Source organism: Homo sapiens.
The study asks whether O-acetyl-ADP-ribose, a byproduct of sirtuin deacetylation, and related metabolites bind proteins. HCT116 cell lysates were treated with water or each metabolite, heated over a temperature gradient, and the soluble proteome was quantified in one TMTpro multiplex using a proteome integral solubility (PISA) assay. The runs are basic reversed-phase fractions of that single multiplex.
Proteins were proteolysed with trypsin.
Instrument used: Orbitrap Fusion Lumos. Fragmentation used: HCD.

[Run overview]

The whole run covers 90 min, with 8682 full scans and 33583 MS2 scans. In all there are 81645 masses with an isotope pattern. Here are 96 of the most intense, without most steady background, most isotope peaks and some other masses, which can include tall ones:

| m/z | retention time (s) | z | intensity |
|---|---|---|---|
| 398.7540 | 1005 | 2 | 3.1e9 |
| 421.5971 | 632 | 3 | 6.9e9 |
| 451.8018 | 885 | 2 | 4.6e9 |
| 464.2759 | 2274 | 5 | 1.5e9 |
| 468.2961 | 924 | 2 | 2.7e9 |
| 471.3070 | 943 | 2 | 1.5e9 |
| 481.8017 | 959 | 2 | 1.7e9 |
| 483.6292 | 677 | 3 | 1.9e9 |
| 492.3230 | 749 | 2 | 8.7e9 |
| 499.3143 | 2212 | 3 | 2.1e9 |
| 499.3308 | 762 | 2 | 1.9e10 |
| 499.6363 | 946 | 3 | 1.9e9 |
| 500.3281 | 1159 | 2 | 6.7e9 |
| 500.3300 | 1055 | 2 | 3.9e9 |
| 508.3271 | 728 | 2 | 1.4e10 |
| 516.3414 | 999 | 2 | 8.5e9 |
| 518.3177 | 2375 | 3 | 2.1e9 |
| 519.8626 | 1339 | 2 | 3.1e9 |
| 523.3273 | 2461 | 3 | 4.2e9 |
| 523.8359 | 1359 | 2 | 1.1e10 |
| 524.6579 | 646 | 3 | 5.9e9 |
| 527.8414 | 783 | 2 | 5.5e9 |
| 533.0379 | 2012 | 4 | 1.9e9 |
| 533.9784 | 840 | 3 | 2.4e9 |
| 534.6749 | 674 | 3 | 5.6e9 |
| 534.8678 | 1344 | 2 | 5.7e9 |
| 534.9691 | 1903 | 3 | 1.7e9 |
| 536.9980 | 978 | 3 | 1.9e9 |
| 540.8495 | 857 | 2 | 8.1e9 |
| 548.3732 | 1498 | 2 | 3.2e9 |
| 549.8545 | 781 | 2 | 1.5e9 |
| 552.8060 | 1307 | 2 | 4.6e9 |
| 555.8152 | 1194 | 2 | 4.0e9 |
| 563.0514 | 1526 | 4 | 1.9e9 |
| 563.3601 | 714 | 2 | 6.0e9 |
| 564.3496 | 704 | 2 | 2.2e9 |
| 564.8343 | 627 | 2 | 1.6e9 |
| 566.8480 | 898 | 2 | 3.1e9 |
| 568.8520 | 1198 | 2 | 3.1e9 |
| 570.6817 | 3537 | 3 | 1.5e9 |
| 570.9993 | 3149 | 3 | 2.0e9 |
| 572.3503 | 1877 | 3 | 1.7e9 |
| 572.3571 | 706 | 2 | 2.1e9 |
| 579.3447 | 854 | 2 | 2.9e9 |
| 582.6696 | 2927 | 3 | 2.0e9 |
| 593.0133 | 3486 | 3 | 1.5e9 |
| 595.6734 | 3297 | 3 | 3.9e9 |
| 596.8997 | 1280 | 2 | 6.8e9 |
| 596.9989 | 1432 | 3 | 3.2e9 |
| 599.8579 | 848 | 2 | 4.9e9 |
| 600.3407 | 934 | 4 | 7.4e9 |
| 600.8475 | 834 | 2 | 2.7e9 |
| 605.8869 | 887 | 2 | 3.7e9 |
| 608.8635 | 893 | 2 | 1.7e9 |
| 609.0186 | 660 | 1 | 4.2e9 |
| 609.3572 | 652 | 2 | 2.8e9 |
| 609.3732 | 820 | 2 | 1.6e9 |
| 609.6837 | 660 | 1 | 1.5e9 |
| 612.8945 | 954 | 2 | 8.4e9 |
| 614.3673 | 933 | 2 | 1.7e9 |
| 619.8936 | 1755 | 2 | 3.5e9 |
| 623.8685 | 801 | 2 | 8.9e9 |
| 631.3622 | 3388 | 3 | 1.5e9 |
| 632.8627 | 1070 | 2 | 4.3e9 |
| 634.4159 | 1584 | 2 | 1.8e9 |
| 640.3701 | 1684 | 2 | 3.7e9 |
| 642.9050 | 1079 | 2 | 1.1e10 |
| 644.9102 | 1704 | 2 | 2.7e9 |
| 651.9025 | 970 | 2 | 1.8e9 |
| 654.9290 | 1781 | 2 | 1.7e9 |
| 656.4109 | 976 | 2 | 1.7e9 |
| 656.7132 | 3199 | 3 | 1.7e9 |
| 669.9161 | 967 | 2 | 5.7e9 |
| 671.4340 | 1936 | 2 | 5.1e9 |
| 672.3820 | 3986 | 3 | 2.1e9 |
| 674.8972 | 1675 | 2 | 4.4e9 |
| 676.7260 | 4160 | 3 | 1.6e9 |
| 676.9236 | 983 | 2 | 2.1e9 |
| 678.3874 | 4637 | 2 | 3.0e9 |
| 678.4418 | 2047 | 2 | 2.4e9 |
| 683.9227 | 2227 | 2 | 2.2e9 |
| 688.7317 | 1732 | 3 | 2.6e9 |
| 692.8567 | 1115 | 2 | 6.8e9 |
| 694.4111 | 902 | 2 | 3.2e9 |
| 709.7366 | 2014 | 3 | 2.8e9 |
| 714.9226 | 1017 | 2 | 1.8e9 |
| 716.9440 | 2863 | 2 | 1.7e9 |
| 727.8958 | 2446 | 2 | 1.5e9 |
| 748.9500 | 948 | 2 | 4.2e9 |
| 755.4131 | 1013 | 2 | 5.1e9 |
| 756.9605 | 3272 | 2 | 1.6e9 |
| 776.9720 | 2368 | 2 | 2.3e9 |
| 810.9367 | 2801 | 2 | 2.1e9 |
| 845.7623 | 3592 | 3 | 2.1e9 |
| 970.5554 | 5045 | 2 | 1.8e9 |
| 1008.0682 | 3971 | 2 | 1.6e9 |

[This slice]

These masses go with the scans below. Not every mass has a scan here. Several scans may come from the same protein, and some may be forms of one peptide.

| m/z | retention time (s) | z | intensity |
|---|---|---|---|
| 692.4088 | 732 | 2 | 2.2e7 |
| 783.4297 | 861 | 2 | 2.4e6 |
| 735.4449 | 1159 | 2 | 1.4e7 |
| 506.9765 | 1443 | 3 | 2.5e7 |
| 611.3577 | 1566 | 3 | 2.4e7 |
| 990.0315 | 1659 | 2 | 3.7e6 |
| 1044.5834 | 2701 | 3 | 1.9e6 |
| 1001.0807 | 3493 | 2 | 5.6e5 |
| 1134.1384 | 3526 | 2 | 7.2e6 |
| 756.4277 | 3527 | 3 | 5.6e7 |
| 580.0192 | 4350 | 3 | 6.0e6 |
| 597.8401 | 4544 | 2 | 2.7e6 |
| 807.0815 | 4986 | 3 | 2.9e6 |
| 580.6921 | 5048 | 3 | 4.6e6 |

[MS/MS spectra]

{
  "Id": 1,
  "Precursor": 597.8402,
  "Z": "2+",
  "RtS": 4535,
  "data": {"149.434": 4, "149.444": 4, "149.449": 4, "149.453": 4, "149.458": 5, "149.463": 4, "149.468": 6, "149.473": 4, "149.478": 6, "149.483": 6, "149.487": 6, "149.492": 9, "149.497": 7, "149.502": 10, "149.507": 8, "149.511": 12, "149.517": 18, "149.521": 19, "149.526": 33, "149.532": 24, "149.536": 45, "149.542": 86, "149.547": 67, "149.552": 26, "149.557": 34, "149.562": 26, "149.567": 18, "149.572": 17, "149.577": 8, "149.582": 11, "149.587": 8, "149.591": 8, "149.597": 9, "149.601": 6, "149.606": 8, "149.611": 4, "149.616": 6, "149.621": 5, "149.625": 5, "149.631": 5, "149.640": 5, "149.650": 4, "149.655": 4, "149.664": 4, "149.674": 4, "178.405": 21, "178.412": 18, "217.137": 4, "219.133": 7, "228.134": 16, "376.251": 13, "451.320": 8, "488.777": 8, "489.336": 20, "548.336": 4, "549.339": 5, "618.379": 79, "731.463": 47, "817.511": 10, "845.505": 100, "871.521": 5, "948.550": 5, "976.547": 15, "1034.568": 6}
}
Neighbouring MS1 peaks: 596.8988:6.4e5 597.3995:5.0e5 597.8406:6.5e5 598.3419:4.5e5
Proposed peptide: (tmtpro)-ALELNMLS
Certainty: confident
Source protein: Phosphoserine aminotransferase (PSAT1, Q9Y617)
Fragment ions:
219.13 → y_2
376.25 → b_1
489.34 → b_2
618.38 → b_3
731.46 → b_4
817.51 → a_5
845.51 → b_5
948.55 → a_6
976.55 → b_6

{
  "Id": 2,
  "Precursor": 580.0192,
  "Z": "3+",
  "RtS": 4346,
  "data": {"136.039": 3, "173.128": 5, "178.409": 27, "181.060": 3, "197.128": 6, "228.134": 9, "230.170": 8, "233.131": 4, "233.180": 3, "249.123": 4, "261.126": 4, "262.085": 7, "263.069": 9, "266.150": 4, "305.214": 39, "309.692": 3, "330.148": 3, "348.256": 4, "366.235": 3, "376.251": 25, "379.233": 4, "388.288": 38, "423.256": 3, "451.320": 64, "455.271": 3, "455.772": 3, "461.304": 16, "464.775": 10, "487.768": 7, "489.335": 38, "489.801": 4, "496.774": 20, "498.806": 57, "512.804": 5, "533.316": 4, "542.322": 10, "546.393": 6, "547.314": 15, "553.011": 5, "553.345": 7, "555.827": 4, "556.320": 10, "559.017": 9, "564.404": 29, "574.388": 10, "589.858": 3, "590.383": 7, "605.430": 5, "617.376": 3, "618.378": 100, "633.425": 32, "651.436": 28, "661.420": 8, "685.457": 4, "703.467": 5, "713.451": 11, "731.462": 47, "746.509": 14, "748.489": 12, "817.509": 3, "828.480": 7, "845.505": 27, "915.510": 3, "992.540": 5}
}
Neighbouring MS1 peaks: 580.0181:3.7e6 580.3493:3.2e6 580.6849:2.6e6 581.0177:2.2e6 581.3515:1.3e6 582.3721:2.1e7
Relative to scan 1, this peptide measures about 543.37 Da heavier. The peaks in common include scan 1's b_1, b_2, b_3, b_4 and b_5.
Proposed peptide: (tmtpro)-ALELNM(ox)LS(-h2o)LK(tmtpro)
Certainty: likely
Source protein: Phosphoserine aminotransferase (PSAT1, Q9Y617), if the peptide is right
Fragment ions:
228.13 → int LN
233.13 → int M(ox)L-CO
261.13 → int M(ox)L
262.09 → int NM(ox)
305.21 → intact tag
330.15 → int M(ox)LS(-h2o)
348.26 → a_1
376.25 → b_1
451.32 → y_1
489.34 → b_2
546.39 → y_2-H2O
564.40 → y_2
590.38 → a_3
618.38 → b_3
633.43 → y_3
703.47 → a_4
713.45 → b_4-H2O
731.46 → b_4
746.51 → y_4
817.51 → a_5
828.48 → b_5-NH3
845.51 → b_5
992.54 → b_6

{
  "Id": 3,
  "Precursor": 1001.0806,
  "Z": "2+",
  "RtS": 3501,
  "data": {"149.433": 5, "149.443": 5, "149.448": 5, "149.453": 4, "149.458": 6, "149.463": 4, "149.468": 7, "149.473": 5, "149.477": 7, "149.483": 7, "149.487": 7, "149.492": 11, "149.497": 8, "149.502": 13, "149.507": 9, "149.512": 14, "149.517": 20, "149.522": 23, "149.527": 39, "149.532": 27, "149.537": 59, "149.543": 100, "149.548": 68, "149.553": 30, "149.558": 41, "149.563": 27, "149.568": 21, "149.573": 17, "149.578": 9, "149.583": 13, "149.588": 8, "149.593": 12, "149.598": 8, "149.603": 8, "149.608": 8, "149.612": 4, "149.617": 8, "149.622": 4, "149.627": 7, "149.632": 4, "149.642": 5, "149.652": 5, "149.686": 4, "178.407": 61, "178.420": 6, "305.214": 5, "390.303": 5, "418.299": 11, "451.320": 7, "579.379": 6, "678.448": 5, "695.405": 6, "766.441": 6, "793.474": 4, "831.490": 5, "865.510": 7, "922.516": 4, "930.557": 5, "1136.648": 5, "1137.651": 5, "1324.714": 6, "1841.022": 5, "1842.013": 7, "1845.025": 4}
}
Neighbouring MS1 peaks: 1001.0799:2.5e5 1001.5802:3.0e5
Proposed peptide: (tmtpro)-LYNAVTIEDVQK(tmtpro)
Certainty: probable
Source protein: Phosphoserine aminotransferase (PSAT1, Q9Y617)
Fragment ions:
305.21 → intact tag
390.30 → a_1
418.30 → b_1
451.32 → y_1
579.38 → y_2
678.45 → y_3
695.41 → b_3
766.44 → b_4
793.47 → y_4
865.51 → b_5
922.52 → y_5
1136.65 → y_7
1137.65 → y_7 isotope

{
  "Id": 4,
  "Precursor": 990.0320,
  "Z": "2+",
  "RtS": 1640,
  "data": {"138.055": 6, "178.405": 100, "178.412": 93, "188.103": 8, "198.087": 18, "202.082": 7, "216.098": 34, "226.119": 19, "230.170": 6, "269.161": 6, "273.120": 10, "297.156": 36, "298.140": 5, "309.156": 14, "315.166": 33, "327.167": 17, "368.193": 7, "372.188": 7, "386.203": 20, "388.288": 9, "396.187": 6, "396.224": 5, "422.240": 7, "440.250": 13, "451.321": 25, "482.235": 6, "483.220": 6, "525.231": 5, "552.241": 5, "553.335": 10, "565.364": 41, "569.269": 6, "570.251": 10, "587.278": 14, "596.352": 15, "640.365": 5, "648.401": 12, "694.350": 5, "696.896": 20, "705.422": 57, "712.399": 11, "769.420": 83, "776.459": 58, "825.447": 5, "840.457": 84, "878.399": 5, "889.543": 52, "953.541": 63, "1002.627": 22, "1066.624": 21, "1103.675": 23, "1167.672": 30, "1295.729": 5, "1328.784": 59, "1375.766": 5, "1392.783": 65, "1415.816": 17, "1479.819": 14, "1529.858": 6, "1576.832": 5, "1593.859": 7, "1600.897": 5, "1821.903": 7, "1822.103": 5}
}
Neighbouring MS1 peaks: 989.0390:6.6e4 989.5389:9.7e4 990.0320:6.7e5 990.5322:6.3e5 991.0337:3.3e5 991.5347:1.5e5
Proposed peptide: NTVANSPQTLLAGM(ox)NK(tmtpro)
Certainty: confident
Source protein: ATP-binding cassette sub-family E member 1 (ABCE1, P61221)
Fragment ions:
188.10 → a_2
198.09 → b_2-H2O
202.08 → int NS
216.10 → b_2
226.12 → int PQ
273.12 → int ANS
297.16 → b_3-H2O
298.14 → b_3-NH3
309.16 → int PQT-H2O
315.17 → b_3
327.17 → int PQT
368.19 → b_4-H2O
372.19 → int VANS
386.20 → b_4
440.25 → int PQTL
451.32 → y_1
482.24 → b_5-H2O
483.22 → b_5-NH3
553.34 → int PQTLL
565.36 → y_2
569.27 → b_6-H2O
570.25 → b_6-NH3
587.28 → b_6
648.40 → y_3-CH4SO
696.90 → y_10++
705.42 → y_4-CH4SO
712.40 → y_3
769.42 → y_4
776.46 → y_5-CH4SO
840.46 → y_5
889.54 → y_6-CH4SO
953.54 → y_6
1002.63 → y_7-CH4SO
1066.62 → y_7
1103.68 → y_8-CH4SO
1167.67 → y_8
1295.73 → y_9
1328.78 → y_10-CH4SO
1375.77 → y_10-NH3
1392.78 → y_10
1415.82 → y_11-CH4SO
1479.82 → y_11
1529.86 → y_12-CH4SO
1576.83 → y_12-NH3
1593.86 → y_12
1600.90 → y_13-CH4SO

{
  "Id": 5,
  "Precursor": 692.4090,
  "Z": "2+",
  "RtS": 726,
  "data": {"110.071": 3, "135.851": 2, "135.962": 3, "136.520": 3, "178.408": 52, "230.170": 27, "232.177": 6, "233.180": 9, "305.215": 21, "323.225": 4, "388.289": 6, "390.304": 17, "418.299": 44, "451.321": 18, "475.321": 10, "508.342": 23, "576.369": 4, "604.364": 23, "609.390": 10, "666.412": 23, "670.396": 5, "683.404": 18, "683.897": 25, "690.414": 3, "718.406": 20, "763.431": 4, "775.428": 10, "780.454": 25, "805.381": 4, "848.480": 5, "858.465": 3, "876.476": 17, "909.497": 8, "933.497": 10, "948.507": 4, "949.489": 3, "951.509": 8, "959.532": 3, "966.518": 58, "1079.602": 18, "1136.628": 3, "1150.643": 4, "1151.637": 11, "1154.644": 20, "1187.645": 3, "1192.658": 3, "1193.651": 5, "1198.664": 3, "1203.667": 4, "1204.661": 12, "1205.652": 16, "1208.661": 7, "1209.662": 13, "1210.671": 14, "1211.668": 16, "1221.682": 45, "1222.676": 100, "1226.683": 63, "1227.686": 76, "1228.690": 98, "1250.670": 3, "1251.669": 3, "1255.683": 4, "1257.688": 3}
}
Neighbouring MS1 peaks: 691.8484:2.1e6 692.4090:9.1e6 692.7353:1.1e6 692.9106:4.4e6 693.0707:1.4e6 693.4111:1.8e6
Proposed peptide: (tmtpro)-LGENGTGK(tmtpro)
Certainty: confident
Source protein: ATP-binding cassette sub-family E member 1 (ABCE1, P61221)
Fragment ions:
305.22 → intact tag
390.30 → a_1
418.30 → b_1
451.32 → y_1
475.32 → b_2
508.34 → y_2
576.37 → a_3
604.36 → b_3
609.39 → y_3
666.41 → y_4
683.40 → prec-H2O++
683.90 → prec-NH3++
690.41 → a_4
718.41 → b_4
763.43 → y_5-NH3
775.43 → b_5
780.45 → y_5
848.48 → a_6
858.47 → b_6-H2O
876.48 → b_6
909.50 → y_6
933.50 → b_7
948.51 → y_7-H2O
949.49 → y_7-NH3
966.52 → y_7

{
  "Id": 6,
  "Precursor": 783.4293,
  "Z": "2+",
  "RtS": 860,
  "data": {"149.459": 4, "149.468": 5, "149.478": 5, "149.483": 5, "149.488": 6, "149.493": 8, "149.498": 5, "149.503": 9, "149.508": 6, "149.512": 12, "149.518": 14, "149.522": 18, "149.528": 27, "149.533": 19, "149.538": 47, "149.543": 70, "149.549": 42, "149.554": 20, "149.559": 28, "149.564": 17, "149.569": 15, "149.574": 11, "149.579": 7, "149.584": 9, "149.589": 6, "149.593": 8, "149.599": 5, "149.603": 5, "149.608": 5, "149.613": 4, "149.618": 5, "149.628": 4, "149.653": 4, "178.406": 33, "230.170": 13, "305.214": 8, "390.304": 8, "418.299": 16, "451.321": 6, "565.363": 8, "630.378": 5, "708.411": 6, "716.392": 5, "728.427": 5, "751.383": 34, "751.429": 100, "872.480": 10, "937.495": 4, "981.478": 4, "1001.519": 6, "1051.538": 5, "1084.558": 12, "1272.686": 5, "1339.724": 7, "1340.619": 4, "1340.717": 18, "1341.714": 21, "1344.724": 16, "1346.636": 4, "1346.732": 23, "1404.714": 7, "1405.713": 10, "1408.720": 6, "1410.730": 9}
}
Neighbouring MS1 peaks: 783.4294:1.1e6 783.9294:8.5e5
Proposed peptide: (tmtpro)-LM(ox)EGSYNK(tmtpro)
Certainty: probable
Source protein: 26S proteasome non-ATPase regulatory subunit 8 (PSMD8, P48556)
Fragment ions:
305.21 → intact tag
390.30 → a_1
418.30 → b_1
451.32 → y_1
565.36 → y_2
630.38 → b_3-CH4SO
728.43 → y_3
751.43 → prec-CH4SO++
872.48 → y_5
937.50 → b_6-CH4SO
1001.52 → y_6
1051.54 → b_7-CH4SO
1084.56 → y_7-CH4SO

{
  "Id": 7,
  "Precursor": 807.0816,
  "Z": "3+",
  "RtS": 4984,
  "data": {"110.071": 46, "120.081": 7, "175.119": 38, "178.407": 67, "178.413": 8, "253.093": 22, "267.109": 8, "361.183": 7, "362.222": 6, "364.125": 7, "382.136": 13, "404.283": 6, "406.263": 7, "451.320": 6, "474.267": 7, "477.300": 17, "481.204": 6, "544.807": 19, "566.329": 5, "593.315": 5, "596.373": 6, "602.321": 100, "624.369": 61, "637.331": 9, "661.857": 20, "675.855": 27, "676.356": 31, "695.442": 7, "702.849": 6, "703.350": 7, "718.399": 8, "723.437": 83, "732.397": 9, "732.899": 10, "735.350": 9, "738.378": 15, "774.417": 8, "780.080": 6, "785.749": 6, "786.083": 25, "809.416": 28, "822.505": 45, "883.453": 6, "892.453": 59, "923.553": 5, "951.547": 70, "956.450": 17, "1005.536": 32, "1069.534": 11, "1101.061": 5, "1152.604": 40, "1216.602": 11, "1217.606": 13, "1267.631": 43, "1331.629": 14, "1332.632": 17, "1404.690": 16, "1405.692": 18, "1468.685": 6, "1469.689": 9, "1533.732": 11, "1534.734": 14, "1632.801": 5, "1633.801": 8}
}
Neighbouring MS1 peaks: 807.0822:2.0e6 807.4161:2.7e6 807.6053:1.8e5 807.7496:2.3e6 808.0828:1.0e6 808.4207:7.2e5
Proposed peptide: (tmtpro)-TAFVVEHDFIM(ox)ATYLADR
Certainty: confident
Source protein: ATP-binding cassette sub-family E member 1 (ABCE1, P61221)
Fragment ions:
110.07 → H immonium
120.08 → F immonium
175.12 → y_1
253.09 → int HD
267.11 → int EH
361.18 → y_3
364.13 → int EHD-H2O
382.14 → int EHD
406.26 → b_1
474.27 → y_4
477.30 → b_2
481.20 → int VEHD
544.81 → b_7++
593.32 → b_8-H2O++
596.37 → a_3
602.32 → b_8++
624.37 → b_3
637.33 → y_5
675.86 → b_9++
676.36 → b_9++ isotope
695.44 → a_4
723.44 → b_4
732.40 → b_10++
732.90 → b_10++ isotope
738.38 → y_6
785.75 → prec-CH4SO+++
809.42 → y_7
822.51 → b_5
892.45 → y_8-CH4SO
923.55 → a_6
951.55 → b_6
956.45 → y_8
1005.54 → y_9-CH4SO
1069.53 → y_9
1152.60 → y_10-CH4SO
1216.60 → y_10
1217.61 → y_10 isotope
1267.63 → y_11-CH4SO
1331.63 → y_11
1332.63 → y_11 isotope
1404.69 → y_12-CH4SO
1405.69 → y_12-CH4SO isotope
1468.69 → y_12
1469.69 → y_12 isotope
1533.73 → y_13-CH4SO
1534.73 → y_13-CH4SO isotope
1632.80 → y_14-CH4SO
1633.80 → y_14-CH4SO isotope

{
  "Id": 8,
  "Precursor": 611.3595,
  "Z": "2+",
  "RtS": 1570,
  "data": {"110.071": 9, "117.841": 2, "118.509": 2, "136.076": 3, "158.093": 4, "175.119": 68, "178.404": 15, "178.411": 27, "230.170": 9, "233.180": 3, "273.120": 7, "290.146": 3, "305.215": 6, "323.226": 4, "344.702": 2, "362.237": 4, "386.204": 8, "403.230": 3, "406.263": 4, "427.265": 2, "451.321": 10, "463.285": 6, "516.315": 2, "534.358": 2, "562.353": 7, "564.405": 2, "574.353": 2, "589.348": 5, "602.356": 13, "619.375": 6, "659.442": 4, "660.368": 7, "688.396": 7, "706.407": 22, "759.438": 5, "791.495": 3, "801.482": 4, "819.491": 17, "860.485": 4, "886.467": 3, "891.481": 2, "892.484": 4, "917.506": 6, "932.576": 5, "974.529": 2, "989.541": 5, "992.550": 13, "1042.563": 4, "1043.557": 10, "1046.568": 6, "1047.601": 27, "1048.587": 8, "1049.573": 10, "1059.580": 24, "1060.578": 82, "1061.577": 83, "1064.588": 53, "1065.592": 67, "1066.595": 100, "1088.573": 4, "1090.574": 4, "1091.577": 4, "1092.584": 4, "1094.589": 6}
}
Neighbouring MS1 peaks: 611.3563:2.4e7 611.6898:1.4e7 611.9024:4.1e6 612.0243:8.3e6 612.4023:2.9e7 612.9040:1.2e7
Proposed peptide: (tmtpro)-GTVGSILDR
Certainty: confident
Source protein: ATP-binding cassette sub-family E member 1 (ABCE1, P61221)
Fragment ions:
158.09 → y_1-NH3
175.12 → y_1
273.12 → y_2-NH3
290.15 → y_2
305.22 → intact tag
362.24 → b_1
386.20 → y_3-NH3
403.23 → y_3
463.29 → b_2
516.32 → y_4
534.36 → a_3
562.35 → b_3
602.36 → prec-H2O++
619.38 → b_4
660.37 → y_6
688.40 → b_5-H2O
706.41 → b_5
759.44 → y_7
791.50 → a_6
801.48 → b_6-H2O
819.49 → b_6
860.49 → y_8
932.58 → b_7
1047.60 → b_8

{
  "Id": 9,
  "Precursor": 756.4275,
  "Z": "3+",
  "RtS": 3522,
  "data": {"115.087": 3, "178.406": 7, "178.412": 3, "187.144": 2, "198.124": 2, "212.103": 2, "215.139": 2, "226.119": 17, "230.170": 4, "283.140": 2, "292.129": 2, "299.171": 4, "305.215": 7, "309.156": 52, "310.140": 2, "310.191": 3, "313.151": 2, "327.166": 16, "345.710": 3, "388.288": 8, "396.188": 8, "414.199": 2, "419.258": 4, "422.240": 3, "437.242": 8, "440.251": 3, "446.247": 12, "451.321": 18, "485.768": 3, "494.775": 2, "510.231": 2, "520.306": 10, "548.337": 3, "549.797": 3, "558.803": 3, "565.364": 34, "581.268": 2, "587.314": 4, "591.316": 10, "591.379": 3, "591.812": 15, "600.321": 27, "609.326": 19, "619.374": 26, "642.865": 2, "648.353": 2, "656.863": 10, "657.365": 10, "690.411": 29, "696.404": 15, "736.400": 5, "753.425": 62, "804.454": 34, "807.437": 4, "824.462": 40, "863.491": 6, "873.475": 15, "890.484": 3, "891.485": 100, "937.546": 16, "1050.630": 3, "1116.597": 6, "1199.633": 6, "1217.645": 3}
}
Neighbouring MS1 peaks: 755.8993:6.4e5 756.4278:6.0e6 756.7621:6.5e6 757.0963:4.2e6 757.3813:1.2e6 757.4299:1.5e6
Proposed peptide: (tmtpro)-NTVANSPQTLLAGMNK(tmtpro)
Certainty: confident
Source protein: ATP-binding cassette sub-family E member 1 (ABCE1, P61221)
Fragment ions:
187.14 → int TL-CO
198.12 → int PQ-CO
215.14 → int TL
226.12 → int PQ
305.22 → intact tag
309.16 → int PQT-H2O
313.15 → int SPQ
327.17 → int PQT
414.20 → int SPQT
419.26 → b_1
440.25 → int PQTL
451.32 → y_1
520.31 → b_2
548.34 → y_2-NH3
565.36 → y_2
591.38 → a_3
619.37 → b_3
690.41 → b_4
696.40 → y_3
736.40 → y_4-NH3
753.43 → y_4
804.45 → b_5
807.44 → y_5-NH3
824.46 → y_5
863.49 → a_6
873.48 → b_6-H2O
891.49 → b_6
937.55 → y_6
1050.63 → y_7
1116.60 → b_8
1199.63 → b_9-H2O
1217.65 → b_9

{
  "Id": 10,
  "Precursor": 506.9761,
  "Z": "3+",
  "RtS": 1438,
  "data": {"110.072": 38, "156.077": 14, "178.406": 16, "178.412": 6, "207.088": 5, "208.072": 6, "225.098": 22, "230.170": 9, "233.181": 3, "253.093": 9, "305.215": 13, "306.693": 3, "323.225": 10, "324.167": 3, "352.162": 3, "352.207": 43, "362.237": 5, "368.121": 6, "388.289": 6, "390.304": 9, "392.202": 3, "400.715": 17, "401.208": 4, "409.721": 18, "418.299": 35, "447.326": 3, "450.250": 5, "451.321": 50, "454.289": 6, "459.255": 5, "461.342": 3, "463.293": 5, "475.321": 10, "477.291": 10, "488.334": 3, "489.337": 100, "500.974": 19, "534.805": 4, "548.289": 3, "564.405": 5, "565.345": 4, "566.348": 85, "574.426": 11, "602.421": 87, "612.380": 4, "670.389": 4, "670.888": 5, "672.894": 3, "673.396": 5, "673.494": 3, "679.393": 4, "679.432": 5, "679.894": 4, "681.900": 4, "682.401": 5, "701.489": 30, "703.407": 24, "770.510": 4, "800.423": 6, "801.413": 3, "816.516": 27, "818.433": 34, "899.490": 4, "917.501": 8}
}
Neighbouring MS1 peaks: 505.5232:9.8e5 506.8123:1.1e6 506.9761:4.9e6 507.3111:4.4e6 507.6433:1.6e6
Proposed peptide: (tmtpro)-IAIVN(deam)HDK(tmtpro)
Certainty: confident
Source protein: ATP-binding cassette sub-family E member 1 (ABCE1, P61221)
Fragment ions:
110.07 → H immonium
225.10 → int N(deam)H-CO
253.09 → int N(deam)H
305.22 → intact tag
352.16 → int VN(deam)H
352.21 → y_3++
368.12 → int N(deam)HD
390.30 → a_1
400.72 → y_4-H2O++
401.21 → y_4-NH3++
409.72 → y_4++
418.30 → b_1
450.25 → y_5-H2O++
451.32 → y_1
459.26 → y_5++
461.34 → a_2
477.29 → b_6++
489.34 → b_2
500.97 → prec-H2O+++
534.81 → b_7++
566.35 → y_2
574.43 → a_3
602.42 → b_3
673.49 → a_4
701.49 → b_4
703.41 → y_3
800.42 → y_4-H2O
801.41 → y_4-NH3
816.52 → b_5
818.43 → y_4
899.49 → y_5-H2O
917.50 → y_5

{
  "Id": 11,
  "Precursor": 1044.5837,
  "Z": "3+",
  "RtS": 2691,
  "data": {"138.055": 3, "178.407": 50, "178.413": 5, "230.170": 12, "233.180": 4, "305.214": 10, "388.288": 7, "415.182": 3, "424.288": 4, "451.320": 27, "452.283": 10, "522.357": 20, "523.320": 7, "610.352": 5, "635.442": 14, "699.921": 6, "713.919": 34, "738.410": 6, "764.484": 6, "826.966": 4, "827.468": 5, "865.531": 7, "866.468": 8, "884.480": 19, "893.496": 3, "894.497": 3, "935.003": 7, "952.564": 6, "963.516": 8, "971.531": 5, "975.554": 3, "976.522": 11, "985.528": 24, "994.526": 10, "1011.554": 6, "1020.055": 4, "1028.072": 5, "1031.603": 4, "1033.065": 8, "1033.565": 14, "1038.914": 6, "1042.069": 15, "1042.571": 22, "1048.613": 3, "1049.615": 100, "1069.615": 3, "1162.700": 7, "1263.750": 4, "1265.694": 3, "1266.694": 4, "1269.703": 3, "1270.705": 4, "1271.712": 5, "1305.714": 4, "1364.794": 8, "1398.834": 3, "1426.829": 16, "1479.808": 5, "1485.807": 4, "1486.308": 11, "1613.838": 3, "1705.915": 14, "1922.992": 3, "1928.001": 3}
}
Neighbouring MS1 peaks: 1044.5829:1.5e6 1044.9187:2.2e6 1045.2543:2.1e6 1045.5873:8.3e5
Proposed peptide: (tmtpro)-FASQQQK(tmtpro)PEDTTIPSTELAK(tmtpro)
Certainty: confident
Source protein: 26S proteasome non-ATPase regulatory subunit 8 (PSMD8, P48556)
Fragment ions:
305.21 → intact tag
415.18 → int PSTE
424.29 → a_1
451.32 → y_1
452.28 → b_1
522.36 → y_2
523.32 → b_2
610.35 → b_3
635.44 → y_3
713.92 → b_7++
738.41 → b_4
764.48 → y_4
826.97 → b_9++
827.47 → b_9++ isotope
865.53 → y_5
866.47 → b_5
884.48 → b_10++
935.00 → b_11++
952.56 → y_6
976.52 → b_6-H2O
985.53 → b_12++
994.53 → b_6
1031.60 → y_7-H2O
1033.07 → b_13-H2O++
1033.57 → b_13-NH3++
1038.91 → prec-NH3+++
1042.07 → b_13++
1042.57 → b_13++ isotope
1049.62 → y_7
1069.62 → y_14++
1162.70 → y_8
1263.75 → y_9
1364.79 → y_10
1398.83 → a_7
1426.83 → b_7
1705.92 → y_13

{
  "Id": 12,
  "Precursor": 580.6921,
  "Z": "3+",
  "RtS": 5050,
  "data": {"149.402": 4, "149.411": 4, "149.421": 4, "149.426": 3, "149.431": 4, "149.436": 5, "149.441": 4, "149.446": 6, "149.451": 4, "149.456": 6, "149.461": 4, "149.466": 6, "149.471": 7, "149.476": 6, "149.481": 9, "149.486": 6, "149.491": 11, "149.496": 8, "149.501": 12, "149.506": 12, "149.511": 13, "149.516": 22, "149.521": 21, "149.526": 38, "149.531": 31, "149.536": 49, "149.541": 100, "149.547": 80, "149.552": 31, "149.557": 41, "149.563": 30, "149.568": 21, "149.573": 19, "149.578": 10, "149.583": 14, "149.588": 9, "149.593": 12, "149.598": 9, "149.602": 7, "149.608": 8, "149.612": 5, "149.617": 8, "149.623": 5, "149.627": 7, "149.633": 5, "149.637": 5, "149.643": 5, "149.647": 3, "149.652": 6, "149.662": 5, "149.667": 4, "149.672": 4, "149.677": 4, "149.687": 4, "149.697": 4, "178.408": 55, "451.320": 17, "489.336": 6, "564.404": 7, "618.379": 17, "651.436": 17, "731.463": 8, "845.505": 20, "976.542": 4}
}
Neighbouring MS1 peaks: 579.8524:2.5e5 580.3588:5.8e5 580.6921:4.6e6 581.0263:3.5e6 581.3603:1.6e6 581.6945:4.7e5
Compared with scan 1, the neutral mass is about 545.39 Da heavier. The peaks in common include scan 1's b_2, b_3, b_4, b_5 and b_6.
Proposed peptide: (tmtpro)-ALELNMLSLK(tmtpro)
Certainty: probable
Source protein: Phosphoserine aminotransferase (PSAT1, Q9Y617)
Fragment ions:
451.32 → y_1
489.34 → b_2
564.40 → y_2
618.38 → b_3
651.44 → y_3
731.46 → b_4
845.51 → b_5
976.54 → b_6

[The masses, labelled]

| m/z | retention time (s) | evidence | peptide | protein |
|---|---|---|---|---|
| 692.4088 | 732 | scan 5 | (tmtpro)-LGENGTGK(tmtpro) | ABCE1 |
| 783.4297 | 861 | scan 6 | (tmtpro)-LM(ox)EGSYNK(tmtpro) | PSMD8 |
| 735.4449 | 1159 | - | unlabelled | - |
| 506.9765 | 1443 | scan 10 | (tmtpro)-IAIVN(deam)HDK(tmtpro) | ABCE1 |
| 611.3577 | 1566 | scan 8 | (tmtpro)-GTVGSILDR | ABCE1 |
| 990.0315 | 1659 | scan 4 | NTVANSPQTLLAGM(ox)NK(tmtpro) | ABCE1 |
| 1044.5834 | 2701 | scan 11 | (tmtpro)-FASQQQK(tmtpro)PEDTTIPSTELAK(tmtpro) | PSMD8 |
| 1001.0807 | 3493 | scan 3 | (tmtpro)-LYNAVTIEDVQK(tmtpro) | PSAT1 |
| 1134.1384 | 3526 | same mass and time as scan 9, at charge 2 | (tmtpro)-NTVANSPQTLLAGMNK(tmtpro) | ABCE1 |
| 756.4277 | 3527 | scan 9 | (tmtpro)-NTVANSPQTLLAGMNK(tmtpro) | ABCE1 |
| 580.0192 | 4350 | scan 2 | (tmtpro)-ALELNM(ox)LS(-h2o)LK(tmtpro) (uncertain) | PSAT1, if the peptide is right |
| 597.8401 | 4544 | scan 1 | (tmtpro)-ALELNMLS | PSAT1 |
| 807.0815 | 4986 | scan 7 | (tmtpro)-TAFVVEHDFIM(ox)ATYLADR | ABCE1 |
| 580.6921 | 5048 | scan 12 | (tmtpro)-ALELNMLSLK(tmtpro) | PSAT1 |

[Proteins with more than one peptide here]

- Scans 1, 3 and 12: 3 peptides of Phosphoserine aminotransferase (PSAT1, Q9Y617). These scans cover residues 324-333 and 345-356 of its 370 residues. Scan 2 may belong here too.
- Scans 4, 5, 7, 8, 9 and 10: 5 peptides of ATP-binding cassette sub-family E member 1 (ABCE1, P61221). These scans cover residues 8-15, 182-190, 378-385, 514-531 and 542-557 of its 599 residues.
- Scans 6 and 11: 2 peptides of 26S proteasome non-ATPase regulatory subunit 8 (PSMD8, P48556). These scans cover residues 236-243 and 318-337 of its 350 residues.